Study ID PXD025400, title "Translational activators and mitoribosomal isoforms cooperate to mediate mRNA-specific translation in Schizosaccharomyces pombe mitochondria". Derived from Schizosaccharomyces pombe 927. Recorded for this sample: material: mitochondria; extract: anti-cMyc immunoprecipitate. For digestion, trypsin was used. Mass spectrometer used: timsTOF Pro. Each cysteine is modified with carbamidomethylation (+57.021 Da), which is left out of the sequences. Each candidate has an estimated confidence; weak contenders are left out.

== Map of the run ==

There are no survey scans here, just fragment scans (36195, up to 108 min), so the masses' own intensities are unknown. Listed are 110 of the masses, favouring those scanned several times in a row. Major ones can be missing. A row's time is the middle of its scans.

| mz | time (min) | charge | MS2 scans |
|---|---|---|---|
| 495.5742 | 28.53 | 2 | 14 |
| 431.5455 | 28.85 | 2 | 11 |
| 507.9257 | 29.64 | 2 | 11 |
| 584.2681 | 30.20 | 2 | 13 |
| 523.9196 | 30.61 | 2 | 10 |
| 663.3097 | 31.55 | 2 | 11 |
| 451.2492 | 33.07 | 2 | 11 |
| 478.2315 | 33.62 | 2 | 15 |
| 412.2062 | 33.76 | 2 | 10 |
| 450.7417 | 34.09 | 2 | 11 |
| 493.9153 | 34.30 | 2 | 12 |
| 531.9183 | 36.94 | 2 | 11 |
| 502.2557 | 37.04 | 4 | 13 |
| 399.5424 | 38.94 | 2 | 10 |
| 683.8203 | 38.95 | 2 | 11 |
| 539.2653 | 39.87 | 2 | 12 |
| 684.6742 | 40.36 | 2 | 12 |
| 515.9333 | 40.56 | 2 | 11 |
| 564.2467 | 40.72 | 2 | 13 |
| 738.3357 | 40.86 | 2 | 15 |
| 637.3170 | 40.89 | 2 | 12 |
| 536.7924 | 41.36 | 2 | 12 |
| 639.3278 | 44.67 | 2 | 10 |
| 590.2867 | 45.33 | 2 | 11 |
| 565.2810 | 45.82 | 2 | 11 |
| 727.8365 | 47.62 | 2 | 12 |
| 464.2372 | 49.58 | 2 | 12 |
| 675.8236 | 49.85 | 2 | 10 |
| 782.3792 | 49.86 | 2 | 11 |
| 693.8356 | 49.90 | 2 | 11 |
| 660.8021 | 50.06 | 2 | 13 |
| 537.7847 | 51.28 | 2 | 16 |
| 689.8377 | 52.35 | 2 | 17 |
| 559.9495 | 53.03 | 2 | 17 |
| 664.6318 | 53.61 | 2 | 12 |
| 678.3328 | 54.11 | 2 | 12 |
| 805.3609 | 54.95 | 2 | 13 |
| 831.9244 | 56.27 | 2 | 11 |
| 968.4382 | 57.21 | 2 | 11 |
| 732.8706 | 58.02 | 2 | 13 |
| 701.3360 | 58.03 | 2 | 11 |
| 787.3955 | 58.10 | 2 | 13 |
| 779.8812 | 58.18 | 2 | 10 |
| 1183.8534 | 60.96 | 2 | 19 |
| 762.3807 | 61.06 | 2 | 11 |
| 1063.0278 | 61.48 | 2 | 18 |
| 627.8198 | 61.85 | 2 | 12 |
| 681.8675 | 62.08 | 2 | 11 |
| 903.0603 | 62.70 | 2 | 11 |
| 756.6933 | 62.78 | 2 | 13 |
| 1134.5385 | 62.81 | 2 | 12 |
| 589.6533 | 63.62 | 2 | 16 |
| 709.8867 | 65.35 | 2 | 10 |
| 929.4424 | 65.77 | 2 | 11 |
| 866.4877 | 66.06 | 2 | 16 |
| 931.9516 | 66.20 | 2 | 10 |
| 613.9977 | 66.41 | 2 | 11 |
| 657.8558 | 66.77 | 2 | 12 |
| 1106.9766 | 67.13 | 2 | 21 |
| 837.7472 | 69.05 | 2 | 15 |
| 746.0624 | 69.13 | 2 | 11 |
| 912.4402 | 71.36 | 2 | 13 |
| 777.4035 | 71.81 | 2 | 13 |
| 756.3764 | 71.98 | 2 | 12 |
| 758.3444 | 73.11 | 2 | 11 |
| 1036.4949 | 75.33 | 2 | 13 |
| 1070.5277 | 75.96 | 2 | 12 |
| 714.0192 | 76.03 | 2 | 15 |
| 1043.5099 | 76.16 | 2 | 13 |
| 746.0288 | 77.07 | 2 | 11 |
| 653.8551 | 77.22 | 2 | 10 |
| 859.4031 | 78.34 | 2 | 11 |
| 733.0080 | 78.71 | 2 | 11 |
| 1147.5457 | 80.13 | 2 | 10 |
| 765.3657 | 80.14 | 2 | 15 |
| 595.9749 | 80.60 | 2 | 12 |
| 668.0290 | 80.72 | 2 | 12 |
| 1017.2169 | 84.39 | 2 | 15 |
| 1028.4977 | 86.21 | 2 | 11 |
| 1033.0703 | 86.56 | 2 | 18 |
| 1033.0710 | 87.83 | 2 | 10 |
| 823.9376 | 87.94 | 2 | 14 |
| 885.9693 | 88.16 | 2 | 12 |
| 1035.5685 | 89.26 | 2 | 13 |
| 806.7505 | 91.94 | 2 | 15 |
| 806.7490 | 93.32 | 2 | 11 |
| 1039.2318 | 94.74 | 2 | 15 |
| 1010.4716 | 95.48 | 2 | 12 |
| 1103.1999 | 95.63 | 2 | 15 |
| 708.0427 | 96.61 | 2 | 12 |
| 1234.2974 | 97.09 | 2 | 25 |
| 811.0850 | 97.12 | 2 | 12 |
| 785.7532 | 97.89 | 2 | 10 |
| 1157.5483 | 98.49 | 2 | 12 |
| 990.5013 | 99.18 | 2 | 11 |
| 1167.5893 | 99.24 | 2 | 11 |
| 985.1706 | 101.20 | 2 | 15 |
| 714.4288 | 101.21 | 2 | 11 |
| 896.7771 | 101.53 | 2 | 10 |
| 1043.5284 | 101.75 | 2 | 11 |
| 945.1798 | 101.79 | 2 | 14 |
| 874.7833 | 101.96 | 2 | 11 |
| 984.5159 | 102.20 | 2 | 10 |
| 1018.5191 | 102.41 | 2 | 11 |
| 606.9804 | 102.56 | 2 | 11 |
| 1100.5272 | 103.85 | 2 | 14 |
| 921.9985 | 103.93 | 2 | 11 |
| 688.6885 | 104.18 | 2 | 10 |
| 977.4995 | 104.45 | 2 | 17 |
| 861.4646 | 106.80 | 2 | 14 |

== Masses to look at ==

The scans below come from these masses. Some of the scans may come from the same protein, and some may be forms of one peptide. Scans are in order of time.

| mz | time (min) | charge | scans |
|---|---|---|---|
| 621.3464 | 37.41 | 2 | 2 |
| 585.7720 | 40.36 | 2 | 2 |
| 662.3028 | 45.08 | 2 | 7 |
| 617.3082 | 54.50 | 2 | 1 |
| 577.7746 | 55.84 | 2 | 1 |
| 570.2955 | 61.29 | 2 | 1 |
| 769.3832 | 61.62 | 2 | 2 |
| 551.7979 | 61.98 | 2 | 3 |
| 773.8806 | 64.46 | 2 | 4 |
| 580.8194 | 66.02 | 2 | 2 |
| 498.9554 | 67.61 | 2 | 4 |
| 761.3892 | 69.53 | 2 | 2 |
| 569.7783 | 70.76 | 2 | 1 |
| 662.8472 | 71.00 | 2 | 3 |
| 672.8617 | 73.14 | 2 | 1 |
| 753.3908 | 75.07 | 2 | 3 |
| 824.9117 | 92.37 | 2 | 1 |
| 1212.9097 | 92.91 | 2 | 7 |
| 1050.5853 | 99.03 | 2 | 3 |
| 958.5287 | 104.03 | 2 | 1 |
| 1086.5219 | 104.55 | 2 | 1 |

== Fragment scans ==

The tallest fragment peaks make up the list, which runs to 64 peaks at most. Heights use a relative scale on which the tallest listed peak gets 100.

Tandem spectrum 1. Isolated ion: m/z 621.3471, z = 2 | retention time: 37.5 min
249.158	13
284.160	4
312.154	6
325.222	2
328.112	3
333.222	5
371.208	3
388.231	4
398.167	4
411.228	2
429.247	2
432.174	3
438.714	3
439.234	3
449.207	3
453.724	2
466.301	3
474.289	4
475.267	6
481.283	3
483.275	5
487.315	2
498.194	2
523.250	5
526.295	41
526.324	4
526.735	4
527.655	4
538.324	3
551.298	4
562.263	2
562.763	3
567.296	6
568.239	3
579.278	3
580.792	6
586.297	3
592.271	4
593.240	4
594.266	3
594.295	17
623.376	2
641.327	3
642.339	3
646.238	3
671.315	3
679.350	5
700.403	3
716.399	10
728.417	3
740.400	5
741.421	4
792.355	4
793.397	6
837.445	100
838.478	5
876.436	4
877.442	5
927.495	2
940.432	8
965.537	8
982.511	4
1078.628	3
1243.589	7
Sequence: YLKPVDPNAPK
Posterior probability: 0.99
Interpreted peaks: 837.445 -> y8, 526.295 -> y5, 249.158 -> a2, 716.399 -> b6, 965.537 -> y9, 312.154 -> int(PVD), 523.250 -> int(PVDPN), 740.400 -> y7, 483.275 -> y9 2+, 398.167 -> int(DPNA), 641.327 -> y6, 1078.628 -> y10, 325.222 -> int(KPV), 927.495 -> b8, 429.247 -> y4

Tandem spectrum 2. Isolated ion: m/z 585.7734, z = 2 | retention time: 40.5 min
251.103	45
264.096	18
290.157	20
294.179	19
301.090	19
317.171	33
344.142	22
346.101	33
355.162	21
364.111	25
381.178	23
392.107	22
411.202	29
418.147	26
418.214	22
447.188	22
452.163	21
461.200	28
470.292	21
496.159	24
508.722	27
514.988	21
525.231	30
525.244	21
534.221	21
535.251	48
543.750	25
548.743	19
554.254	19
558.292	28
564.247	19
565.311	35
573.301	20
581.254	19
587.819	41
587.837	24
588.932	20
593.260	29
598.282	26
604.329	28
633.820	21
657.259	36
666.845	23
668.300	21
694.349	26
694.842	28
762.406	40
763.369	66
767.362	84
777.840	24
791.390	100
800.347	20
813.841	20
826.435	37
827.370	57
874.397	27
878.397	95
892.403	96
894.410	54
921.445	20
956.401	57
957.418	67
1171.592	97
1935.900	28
Sequence: TLEGLM[Oxidation]ESM[Oxidation]K
Posterior probability: 0.90
Interpreted peaks: 892.403 -> y8-CH4SO, 763.369 -> y7-CH4SO, 827.370 -> y7, 956.401 -> y8, 535.251 -> y9 2+, 657.259 -> y5, 593.260 -> y5-CH4SO, 381.178 -> y3

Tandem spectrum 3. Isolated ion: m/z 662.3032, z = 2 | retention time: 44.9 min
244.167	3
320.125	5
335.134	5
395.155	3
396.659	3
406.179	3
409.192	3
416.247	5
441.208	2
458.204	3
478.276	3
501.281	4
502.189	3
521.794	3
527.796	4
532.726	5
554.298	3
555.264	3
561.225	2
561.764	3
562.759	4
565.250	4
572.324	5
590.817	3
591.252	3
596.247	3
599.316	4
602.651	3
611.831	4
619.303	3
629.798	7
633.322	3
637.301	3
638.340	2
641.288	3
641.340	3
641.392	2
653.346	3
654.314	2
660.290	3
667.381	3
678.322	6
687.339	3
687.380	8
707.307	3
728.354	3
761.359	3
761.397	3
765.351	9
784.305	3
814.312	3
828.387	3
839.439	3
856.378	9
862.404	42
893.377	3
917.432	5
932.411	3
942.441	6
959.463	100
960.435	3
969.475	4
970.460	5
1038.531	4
Sequence: SNYPPSLCTER
Posterior probability: 0.99
Interpreted peaks: 959.463 -> y8, 862.404 -> y7, 765.351 -> y6, 942.441 -> y8-NH3, 678.322 -> y5, 565.250 -> y4, 561.764 -> y9 2+, 458.204 -> int(PSLC)

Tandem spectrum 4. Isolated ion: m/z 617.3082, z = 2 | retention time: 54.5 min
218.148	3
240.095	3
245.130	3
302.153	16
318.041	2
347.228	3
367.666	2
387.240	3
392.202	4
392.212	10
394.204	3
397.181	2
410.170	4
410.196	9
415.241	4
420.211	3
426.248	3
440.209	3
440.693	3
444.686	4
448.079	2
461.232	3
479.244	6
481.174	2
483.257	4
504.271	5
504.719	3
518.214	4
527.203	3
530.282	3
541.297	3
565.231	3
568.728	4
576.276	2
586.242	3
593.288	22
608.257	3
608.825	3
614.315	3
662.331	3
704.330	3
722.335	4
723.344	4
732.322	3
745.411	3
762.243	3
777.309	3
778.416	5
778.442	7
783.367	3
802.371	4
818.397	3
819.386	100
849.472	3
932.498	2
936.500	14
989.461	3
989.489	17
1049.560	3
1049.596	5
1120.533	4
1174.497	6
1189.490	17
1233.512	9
Sequence: LMGLPEGGSTSGK
Posterior probability: 0.99
Interpreted peaks: 819.386 -> y9, 593.288 -> y7, 989.489 -> y11, 302.153 -> b3, 392.212 -> y4, 410.196 -> y9 2+, 479.244 -> y5, 722.335 -> y8, 1120.533 -> y12, 802.371 -> y9-NH3, 415.241 -> b4, 461.232 -> y5-H2O, 387.240 -> a4, 245.130 -> b2, 704.330 -> y8-H2O

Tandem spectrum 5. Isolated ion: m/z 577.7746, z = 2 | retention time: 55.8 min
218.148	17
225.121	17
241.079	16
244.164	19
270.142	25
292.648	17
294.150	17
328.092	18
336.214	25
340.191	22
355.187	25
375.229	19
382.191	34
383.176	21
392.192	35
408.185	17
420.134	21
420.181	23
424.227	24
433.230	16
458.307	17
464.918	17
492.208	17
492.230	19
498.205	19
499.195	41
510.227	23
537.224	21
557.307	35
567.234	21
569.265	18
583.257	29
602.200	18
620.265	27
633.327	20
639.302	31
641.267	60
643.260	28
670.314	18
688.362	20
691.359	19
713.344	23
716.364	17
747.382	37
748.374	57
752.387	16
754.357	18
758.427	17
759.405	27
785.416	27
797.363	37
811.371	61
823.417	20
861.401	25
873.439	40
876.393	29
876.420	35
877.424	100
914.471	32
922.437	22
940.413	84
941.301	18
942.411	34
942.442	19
Against scan 2, this peptide measures about 16.00 Da lighter. Shifted by that mass: that scan's y5 to 641.267, y7 to 811.371, y8 to 940.413.
Sequence: TLEGLMESM[Oxidation]K
Posterior probability: 0.98
Interpreted peaks: 940.413 -> y8, 811.371 -> y7, 641.267 -> y5, 876.420 -> y8-CH4SO, 861.401 -> b8, 510.227 -> y4, 569.265 -> prec-NH3 2+, 754.357 -> y6, 492.208 -> y4-H2O, 294.150 -> y2

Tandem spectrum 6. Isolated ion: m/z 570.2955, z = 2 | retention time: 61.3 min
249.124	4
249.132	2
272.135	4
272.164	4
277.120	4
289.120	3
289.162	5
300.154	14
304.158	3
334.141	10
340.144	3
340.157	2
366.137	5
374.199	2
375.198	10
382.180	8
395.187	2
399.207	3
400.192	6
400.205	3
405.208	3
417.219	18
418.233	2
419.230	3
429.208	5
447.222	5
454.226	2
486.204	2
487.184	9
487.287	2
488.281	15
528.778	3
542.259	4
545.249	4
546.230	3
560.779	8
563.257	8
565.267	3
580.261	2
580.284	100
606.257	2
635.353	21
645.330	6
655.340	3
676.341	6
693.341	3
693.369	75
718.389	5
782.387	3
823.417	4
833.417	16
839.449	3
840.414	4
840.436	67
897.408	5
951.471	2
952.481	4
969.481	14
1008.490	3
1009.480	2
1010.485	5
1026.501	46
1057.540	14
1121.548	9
Sequence: LGEFLYQNR
Posterior probability: 0.99
Interpreted peaks: 580.284 -> y4, 693.369 -> y5, 840.436 -> y6, 1026.501 -> y8, 417.219 -> y3, 833.417 -> b7-H2O, 300.154 -> b3, 969.481 -> y7, 334.141 -> int(GEF), 563.257 -> y4-NH3, 400.192 -> y3-NH3, 676.341 -> y5-NH3, 289.162 -> y2, 447.222 -> b4, 429.208 -> b4-H2O, 277.120 -> int(EF), 249.124 -> int(EF-CO), 272.135 -> y2-NH3, 272.164 -> a3, 823.417 -> y6-NH3, 1008.490 -> y8-H2O, 419.230 -> a4, 399.207 -> y3-H2O, 1009.480 -> y8-NH3, 951.471 -> y7-H2O

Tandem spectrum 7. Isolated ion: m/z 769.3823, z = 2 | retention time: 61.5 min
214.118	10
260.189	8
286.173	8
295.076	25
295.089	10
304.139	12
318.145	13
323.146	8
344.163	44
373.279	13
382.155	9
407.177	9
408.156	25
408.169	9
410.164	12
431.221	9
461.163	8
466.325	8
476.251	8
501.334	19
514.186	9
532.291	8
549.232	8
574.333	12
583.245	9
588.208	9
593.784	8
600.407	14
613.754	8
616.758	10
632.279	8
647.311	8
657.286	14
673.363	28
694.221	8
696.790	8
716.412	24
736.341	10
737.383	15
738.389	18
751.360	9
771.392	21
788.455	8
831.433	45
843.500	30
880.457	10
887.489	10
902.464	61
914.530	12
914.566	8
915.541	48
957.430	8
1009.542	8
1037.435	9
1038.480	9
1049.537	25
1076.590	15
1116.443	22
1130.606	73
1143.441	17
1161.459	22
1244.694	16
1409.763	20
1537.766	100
Sequence: M[Oxidation]M[Oxidation]LSEAENVQILK
Posterior probability: 0.99
Interpreted peaks: 1537.766 -> prec, 1130.606 -> y10, 344.163 -> b3-CH4SO, 843.500 -> y7, 295.076 -> b2, 501.334 -> y4, 737.383 -> prec-CH4SO 2+, 600.407 -> y5, 373.279 -> y3, 914.530 -> y8, 408.169 -> b3, 1037.435 -> b9

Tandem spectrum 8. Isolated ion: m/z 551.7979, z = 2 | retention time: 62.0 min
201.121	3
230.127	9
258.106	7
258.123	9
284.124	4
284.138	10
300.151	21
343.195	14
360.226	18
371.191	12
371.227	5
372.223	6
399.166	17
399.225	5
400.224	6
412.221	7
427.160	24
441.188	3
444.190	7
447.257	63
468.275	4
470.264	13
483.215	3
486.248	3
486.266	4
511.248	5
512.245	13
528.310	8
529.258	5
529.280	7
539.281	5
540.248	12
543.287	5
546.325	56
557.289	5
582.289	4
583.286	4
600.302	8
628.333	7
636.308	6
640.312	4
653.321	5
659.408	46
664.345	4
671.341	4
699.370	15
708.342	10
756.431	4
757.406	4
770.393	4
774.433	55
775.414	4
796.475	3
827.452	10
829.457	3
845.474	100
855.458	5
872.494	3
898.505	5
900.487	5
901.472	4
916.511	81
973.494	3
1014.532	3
Sequence: WAADLVSNVK
Posterior probability: 0.99
Interpreted peaks: 845.474 -> y8, 916.511 -> y9, 447.257 -> y4, 546.325 -> y5, 774.433 -> y7, 659.408 -> y6, 360.226 -> y3, 343.195 -> y3-NH3, 371.191 -> int(AADL), 827.452 -> y8-H2O, 258.123 -> b2, 230.127 -> a2, 528.310 -> y5-H2O, 444.190 -> b4, 258.106 -> int(AAD), 543.287 -> prec-NH3 2+, 399.225 -> int(ADLV), 898.505 -> y9-H2O, 757.406 -> y7-NH3, 756.431 -> y7-H2O

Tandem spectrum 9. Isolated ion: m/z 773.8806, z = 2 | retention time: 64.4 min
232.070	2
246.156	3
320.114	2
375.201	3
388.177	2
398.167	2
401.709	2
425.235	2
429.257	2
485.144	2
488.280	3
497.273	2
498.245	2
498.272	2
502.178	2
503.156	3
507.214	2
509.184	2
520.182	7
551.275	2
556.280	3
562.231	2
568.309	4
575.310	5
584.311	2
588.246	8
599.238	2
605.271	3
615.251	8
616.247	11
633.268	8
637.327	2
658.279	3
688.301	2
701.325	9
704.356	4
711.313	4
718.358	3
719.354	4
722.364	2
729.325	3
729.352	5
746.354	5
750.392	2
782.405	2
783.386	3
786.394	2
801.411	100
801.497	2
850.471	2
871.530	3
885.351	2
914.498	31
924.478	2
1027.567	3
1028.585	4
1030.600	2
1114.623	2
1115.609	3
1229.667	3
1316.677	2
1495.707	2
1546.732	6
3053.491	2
Sequence: ACSNSLLPESIEAR
Posterior probability: 0.99
Interpreted peaks: 801.411 -> y7, 914.498 -> y8, 616.247 -> b6-NH3, 633.268 -> b6, 615.251 -> b6-H2O, 520.182 -> b5, 575.310 -> y5, 746.354 -> b7, 729.352 -> y13-H2O 2+, 704.356 -> y6, 1027.567 -> y9, 246.156 -> y2, 605.271 -> a6, 783.386 -> y7-H2O, 503.156 -> b5-NH3, 718.358 -> a7, 488.280 -> y4, 729.325 -> b7-NH3, 375.201 -> y3, 502.178 -> b5-H2O, 1114.623 -> y10

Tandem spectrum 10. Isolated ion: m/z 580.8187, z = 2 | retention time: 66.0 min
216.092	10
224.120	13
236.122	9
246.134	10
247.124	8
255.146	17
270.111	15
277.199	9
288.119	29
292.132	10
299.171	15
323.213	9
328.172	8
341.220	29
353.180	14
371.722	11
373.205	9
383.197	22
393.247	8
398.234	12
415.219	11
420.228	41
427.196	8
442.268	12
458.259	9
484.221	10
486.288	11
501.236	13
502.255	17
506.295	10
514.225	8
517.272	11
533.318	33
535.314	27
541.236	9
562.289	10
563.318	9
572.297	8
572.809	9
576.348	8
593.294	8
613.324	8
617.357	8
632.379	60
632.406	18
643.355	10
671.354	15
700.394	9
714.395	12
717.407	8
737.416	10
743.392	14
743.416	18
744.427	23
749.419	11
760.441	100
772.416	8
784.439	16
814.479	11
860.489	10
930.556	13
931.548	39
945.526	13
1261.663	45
Sequence: ETGLQVICIK
Posterior probability: 0.99
Interpreted peaks: 760.441 -> y6, 632.379 -> y5, 420.228 -> y3, 533.318 -> y4, 288.119 -> b3, 341.220 -> int(LQV), 383.197 -> b4-H2O, 743.416 -> y6-NH3, 270.111 -> b3-H2O, 299.171 -> int(GLQ), 930.556 -> y8

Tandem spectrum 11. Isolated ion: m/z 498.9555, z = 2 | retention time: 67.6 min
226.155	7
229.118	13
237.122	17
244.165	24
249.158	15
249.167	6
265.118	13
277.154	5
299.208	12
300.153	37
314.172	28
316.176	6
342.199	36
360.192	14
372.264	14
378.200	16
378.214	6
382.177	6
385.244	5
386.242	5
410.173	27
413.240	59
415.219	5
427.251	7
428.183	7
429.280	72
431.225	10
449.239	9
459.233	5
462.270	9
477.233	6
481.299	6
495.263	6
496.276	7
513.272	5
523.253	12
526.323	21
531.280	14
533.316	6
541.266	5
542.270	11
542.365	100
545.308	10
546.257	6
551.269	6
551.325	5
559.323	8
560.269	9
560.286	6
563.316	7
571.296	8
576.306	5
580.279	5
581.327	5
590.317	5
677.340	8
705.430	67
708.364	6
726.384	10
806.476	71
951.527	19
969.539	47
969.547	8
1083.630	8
Sequence: unknown

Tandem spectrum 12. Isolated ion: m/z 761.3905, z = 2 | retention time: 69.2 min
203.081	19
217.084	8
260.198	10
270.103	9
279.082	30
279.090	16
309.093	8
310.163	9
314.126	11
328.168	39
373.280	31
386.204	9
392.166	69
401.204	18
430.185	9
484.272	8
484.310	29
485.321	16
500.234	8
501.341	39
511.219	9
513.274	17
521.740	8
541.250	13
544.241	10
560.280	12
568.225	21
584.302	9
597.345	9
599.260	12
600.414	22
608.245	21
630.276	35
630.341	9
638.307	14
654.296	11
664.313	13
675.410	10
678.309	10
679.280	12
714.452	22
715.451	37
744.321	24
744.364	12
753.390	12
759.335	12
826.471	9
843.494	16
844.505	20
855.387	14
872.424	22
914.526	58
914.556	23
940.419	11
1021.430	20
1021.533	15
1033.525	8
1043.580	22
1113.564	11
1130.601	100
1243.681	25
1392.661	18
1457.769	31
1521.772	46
Relative to scan 7, this peptide measures about 15.98 Da lighter. The peaks in common include scan 7's y3, y4, y5, y7, y8 and y10. Shifted by that mass: that scan's b9 to 1021.430.
Sequence: M[Oxidation]MLSEAENVQILK
Posterior probability: 0.85
Other contenders: MM[Oxidation]LSEAENVQILK (0.10)
Same sequence; the site is what is uncertain.
Interpreted peaks for the first candidate: 1130.601 -> y10, 392.166 -> b3, 914.526 -> y8, 1521.772 -> prec, 501.341 -> y4, 328.168 -> b3-CH4SO, 373.280 -> y3, 279.082 -> b2, 484.310 -> y4-NH3, 1243.681 -> y11, 744.321 -> b7-CH4SO, 600.414 -> y5, 1043.580 -> y9, 714.452 -> y6, 608.245 -> b5, 1021.430 -> b9, 401.204 -> int(LSEA), 843.494 -> y7, 679.280 -> b6, 1113.564 -> y10-NH3, 260.198 -> y2, 544.241 -> b5-CH4SO, 826.471 -> y7-NH3, 217.084 -> int(SE)

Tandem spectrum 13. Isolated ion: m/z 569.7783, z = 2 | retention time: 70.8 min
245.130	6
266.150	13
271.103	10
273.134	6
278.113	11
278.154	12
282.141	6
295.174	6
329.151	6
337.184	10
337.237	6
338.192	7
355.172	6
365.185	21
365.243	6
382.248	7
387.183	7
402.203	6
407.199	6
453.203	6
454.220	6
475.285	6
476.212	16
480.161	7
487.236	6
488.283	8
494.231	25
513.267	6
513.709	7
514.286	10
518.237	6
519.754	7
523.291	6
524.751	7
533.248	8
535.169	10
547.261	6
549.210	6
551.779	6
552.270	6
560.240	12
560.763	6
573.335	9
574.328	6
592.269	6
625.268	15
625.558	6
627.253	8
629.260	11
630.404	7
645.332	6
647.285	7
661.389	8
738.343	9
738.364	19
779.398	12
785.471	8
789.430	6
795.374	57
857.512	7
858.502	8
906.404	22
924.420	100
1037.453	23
Against scan 5, the neutral mass is about 15.99 Da lighter. Moved by the same mass: scan 5's y2 to 278.154, y4 to 494.231, y5 to 625.268, y7 to 795.374, y8 to 924.420.
Sequence: TLEGLMESMK
Posterior probability: 0.99
Interpreted peaks: 924.420 -> y8, 795.374 -> y7, 494.231 -> y4, 906.404 -> y8-H2O, 365.185 -> y3, 476.212 -> y4-H2O, 625.268 -> y5, 278.154 -> y2, 514.286 -> b5, 738.343 -> y6, 245.130 -> int(LM), 645.332 -> b6, 560.763 -> prec-H2O 2+

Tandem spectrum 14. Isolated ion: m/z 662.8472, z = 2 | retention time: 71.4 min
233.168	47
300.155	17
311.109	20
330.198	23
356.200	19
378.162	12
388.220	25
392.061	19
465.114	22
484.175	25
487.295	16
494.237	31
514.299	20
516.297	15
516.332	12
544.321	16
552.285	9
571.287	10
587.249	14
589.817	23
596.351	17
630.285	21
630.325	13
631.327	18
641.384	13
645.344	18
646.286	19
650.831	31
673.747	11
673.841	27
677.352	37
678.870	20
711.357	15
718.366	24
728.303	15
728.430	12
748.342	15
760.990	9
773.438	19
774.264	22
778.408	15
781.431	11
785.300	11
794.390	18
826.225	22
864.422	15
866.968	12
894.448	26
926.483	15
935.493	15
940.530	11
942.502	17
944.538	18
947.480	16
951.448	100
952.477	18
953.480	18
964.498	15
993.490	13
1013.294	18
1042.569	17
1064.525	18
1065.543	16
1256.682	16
Sequence: FLLSFSNQSGPK
Posterior probability: 0.90
Interpreted peaks: 951.448 -> y9, 233.168 -> a2, 388.220 -> y4, 1064.525 -> y10, 864.422 -> y8, 630.325 -> y6

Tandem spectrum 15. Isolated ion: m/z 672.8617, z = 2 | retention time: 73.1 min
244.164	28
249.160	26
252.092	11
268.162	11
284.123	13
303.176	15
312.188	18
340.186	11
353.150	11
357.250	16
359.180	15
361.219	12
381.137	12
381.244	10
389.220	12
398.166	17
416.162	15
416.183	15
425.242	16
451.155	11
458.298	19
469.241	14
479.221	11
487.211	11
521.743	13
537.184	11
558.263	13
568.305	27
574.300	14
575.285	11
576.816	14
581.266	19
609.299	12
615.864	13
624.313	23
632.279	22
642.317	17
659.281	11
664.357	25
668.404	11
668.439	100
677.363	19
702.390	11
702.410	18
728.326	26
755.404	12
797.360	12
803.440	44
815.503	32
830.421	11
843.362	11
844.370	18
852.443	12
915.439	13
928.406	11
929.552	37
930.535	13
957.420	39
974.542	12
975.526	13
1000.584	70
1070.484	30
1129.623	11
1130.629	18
Sequence: NTEANFPITLPK
Posterior probability: 0.99
Interpreted peaks: 668.439 -> y6, 1000.584 -> y9, 929.552 -> y8, 815.503 -> y7, 244.164 -> y2, 664.357 -> prec-NH3 2+, 458.298 -> y4, 398.166 -> b4-H2O, 357.250 -> y3, 416.183 -> b4, 659.281 -> b6-H2O, 1129.623 -> y10

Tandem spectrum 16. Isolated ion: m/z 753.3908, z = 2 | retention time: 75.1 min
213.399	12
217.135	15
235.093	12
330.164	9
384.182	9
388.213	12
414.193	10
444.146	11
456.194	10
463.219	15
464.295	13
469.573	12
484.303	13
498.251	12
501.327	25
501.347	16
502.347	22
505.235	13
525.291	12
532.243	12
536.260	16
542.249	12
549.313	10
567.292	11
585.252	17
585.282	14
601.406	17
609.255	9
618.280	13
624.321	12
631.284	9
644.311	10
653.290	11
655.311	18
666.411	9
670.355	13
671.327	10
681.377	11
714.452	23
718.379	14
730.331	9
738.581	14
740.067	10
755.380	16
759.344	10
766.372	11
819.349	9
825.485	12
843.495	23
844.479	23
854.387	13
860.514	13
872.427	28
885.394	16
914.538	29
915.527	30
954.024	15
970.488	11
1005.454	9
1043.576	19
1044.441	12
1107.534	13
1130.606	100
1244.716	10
Against scan 12, this peptide measures about 16.00 Da lighter. Recurring here: scan 12's y4, y6, y7, y8, y9 and y10.
Sequence: MMLSEAENVQILK
Posterior probability: 0.99
Interpreted peaks: 1130.606 -> y10, 914.538 -> y8, 843.495 -> y7, 714.452 -> y6, 1043.576 -> y9, 501.347 -> y4, 825.485 -> y7-H2O, 235.093 -> a2, 1005.454 -> b9

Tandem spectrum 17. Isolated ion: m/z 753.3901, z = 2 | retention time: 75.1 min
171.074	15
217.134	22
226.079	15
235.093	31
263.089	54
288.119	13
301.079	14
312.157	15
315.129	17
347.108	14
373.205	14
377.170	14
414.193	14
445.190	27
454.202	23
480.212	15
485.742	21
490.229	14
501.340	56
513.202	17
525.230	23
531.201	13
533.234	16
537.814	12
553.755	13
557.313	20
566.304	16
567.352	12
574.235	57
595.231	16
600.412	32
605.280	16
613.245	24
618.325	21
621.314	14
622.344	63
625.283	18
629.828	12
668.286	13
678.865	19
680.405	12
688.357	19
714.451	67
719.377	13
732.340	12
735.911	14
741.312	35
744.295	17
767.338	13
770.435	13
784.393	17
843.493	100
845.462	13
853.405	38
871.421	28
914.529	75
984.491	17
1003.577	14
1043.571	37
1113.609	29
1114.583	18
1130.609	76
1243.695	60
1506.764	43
Same precursor as scan 16 and at about the same time. Shared peaks include that scan's y4, y6, y7, y8, y9 and y10.
Sequence: MMLSEAENVQILK
Posterior probability: 0.99
Interpreted peaks: 843.493 -> y7, 1130.609 -> y10, 914.529 -> y8, 714.451 -> y6, 622.344 -> y11 2+, 1243.695 -> y11, 574.235 -> b5-H2O, 501.340 -> y4, 263.089 -> b2, 1043.571 -> y9, 600.412 -> y5, 235.093 -> a2, 445.190 -> b4-H2O, 678.865 -> y12-H2O 2+, 315.129 -> int(AEN), 288.119 -> int(SEA)

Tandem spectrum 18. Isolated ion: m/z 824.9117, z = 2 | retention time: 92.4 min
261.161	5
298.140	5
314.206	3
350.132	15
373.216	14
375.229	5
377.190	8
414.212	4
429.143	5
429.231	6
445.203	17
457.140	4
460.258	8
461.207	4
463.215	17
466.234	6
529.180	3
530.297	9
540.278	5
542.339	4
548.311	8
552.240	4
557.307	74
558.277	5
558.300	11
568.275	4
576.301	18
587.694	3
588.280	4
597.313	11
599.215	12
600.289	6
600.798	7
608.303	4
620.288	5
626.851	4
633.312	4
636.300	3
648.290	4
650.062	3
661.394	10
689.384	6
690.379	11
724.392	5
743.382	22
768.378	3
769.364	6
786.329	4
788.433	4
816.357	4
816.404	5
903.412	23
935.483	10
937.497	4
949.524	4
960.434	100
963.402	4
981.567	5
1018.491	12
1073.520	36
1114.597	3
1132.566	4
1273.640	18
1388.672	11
Sequence: IFDSLLGCWPSPTR
Posterior probability: 0.99
Interpreted peaks: 960.434 -> y8, 557.307 -> y5, 1073.520 -> y9, 903.412 -> y7, 743.382 -> y6, 576.301 -> b5, 1273.640 -> y11, 445.203 -> b4-H2O, 463.215 -> b4, 350.132 -> int(FDS), 373.216 -> y3, 1388.672 -> y12, 558.300 -> b5-H2O, 661.394 -> a6, 548.311 -> a5, 460.258 -> y4, 429.231 -> int(DSLL), 689.384 -> b6, 816.404 -> prec-NH3 2+, 540.278 -> y5-NH3, 261.161 -> b2, 314.206 -> int(SLL), 768.378 -> y13 2+

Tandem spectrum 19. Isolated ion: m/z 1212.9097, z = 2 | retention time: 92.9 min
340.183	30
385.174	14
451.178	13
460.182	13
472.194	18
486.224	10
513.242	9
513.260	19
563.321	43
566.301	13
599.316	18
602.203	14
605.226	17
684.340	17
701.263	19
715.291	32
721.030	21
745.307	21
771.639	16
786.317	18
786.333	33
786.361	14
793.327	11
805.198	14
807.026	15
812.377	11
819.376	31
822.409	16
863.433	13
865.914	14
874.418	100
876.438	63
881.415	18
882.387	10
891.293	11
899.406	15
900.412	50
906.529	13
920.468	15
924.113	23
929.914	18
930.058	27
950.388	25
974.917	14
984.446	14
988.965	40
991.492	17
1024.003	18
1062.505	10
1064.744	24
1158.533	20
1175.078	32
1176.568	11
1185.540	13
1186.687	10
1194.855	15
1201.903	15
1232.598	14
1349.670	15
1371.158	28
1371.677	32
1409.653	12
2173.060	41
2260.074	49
Sequence: none found

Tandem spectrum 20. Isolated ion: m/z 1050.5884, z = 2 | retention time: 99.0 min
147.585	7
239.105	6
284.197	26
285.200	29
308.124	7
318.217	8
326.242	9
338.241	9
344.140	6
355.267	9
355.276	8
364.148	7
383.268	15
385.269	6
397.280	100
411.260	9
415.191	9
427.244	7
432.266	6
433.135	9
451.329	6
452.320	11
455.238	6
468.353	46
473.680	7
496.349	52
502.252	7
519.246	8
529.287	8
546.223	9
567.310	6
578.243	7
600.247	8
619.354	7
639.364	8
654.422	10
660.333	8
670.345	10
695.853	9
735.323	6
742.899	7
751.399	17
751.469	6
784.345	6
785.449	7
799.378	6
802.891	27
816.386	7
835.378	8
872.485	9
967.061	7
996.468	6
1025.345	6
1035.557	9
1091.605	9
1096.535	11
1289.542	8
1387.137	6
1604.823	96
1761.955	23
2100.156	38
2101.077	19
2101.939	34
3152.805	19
Sequence: GLILVPTGDSLYTPIENIGK
Posterior probability: 0.60
Other contenders: something unlisted (0.40)
Interpreted peaks: 397.280 -> b4, 1604.823 -> y15, 496.349 -> b5, 468.353 -> a5, 2100.156 -> prec, 284.197 -> b3, 411.260 -> int(LVPT), 326.242 -> int(ILV), 567.310 -> int(PIENI), 751.469 -> b8

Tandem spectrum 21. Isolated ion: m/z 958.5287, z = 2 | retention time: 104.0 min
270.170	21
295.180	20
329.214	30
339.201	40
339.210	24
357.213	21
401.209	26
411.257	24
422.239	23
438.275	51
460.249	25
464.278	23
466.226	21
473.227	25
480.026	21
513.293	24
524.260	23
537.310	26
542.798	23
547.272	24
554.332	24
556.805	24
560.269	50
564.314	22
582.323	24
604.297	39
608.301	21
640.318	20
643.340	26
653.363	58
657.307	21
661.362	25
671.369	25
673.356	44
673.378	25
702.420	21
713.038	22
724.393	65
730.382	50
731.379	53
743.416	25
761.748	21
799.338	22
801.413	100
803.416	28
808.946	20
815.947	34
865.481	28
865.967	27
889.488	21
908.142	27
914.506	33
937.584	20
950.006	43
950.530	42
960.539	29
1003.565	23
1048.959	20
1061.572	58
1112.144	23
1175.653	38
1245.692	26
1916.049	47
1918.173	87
Sequence: VSVGLGSAALFLAGLSYYK
Posterior probability: 0.99
Interpreted peaks: 801.413 -> y7, 724.393 -> b9-H2O, 653.363 -> b8-H2O, 1061.572 -> y9, 438.275 -> b5-H2O, 730.382 -> y6, 560.269 -> y4, 1916.049 -> prec, 673.356 -> y5, 950.006 -> prec-NH3 2+, 815.947 -> y16 2+, 914.506 -> y8, 865.481 -> y17 2+, 1245.692 -> y11, 671.369 -> b8, 582.323 -> b7-H2O, 513.293 -> b6, 357.213 -> int(SVGL)

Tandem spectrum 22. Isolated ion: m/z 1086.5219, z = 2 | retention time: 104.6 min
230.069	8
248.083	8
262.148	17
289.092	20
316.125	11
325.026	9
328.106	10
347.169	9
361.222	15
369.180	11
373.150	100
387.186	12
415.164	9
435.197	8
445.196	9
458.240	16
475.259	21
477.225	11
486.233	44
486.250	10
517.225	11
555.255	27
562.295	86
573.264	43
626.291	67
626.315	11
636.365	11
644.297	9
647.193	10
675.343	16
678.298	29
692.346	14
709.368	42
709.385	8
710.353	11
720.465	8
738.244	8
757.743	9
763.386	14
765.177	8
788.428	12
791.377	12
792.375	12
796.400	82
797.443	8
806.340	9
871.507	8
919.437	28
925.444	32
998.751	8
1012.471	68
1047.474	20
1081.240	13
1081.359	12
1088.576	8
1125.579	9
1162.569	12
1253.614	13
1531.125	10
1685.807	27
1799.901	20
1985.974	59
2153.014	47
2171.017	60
Sequence: DAWISAFQQLSESFSNVSR
Posterior probability: 0.99
Interpreted peaks: 373.150 -> b3, 562.295 -> y5, 796.400 -> y7, 1012.471 -> y9, 626.291 -> b6-H2O, 1985.974 -> y17, 486.233 -> b4, 573.264 -> b5, 709.368 -> y6, 925.444 -> y8, 919.437 -> b8, 555.255 -> b5-H2O, 475.259 -> y4, 1799.901 -> y16, 1047.474 -> b9, 262.148 -> y2, 458.240 -> y4-NH3, 361.222 -> y3, 692.346 -> y6-NH3, 1253.614 -> y11, 791.377 -> b7, 644.297 -> b6

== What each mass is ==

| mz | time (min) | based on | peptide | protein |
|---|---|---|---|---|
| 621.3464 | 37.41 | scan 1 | YLKPVDPNAPK | SPBC1711.03 |
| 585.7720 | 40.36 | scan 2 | TLEGLM[Oxidation]ESM[Oxidation]K | SPBC1711.03 |
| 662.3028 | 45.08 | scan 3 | SNYPPSLCTER | SPBC106.03 |
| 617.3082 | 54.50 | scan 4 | LMGLPEGGSTSGK | mug31 |
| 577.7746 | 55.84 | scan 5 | TLEGLMESM[Oxidation]K | SPBC1711.03 |
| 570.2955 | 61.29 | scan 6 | LGEFLYQNR | SPBC106.03 |
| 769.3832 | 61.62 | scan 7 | M[Oxidation]M[Oxidation]LSEAENVQILK | SPBC1711.03 |
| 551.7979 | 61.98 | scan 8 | WAADLVSNVK | SPBC106.03 |
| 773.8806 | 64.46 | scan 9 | ACSNSLLPESIEAR | SPBC1711.03 |
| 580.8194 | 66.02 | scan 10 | ETGLQVICIK | SPBC106.03 |
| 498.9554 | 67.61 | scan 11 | unknown | - |
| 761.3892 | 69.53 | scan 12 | M[Oxidation]MLSEAENVQILK (site uncertain) | SPBC1711.03 |
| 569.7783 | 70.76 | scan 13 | TLEGLMESMK | SPBC1711.03 |
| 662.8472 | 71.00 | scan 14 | FLLSFSNQSGPK | SPBC106.03 |
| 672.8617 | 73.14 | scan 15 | NTEANFPITLPK | mug31 |
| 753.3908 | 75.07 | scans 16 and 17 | MMLSEAENVQILK | SPBC1711.03 |
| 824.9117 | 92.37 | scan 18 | IFDSLLGCWPSPTR | SPBC106.03 |
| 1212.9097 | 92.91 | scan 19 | unknown | - |
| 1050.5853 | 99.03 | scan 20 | GLILVPTGDSLYTPIENIGK (uncertain) | SPBC106.03, if the peptide is right |
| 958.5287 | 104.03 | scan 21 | VSVGLGSAALFLAGLSYYK | SPBC106.03 |
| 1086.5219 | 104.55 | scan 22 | DAWISAFQQLSESFSNVSR | SPBC106.03 |

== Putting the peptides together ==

- Scans 1, 2, 5, 7, 9, 12, 13, 16 and 17: 4 peptides of ER membrane protein complex subunit 3 (SPBC1711.03, Q9P787). These scans cover residues 62-75, 88-98, 108-117 and 229-241 of its 258 residues.
- Scans 3, 6, 8, 10, 14, 18, 21 and 22: 8 peptides of UPF0744 protein C106.03 (SPBC106.03, Q9URV8). These scans cover residues 6-15, 47-74, 154-165, 193-211, 259-268, 286-296 and 302-315 of its 357 residues. Scan 20 may belong here too.
- Scans 4 and 15: 2 peptides of Meiotically up-regulated gene 31 protein (mug31, Q9US56). These scans cover residues 28-39 and 187-199 of its 229 residues.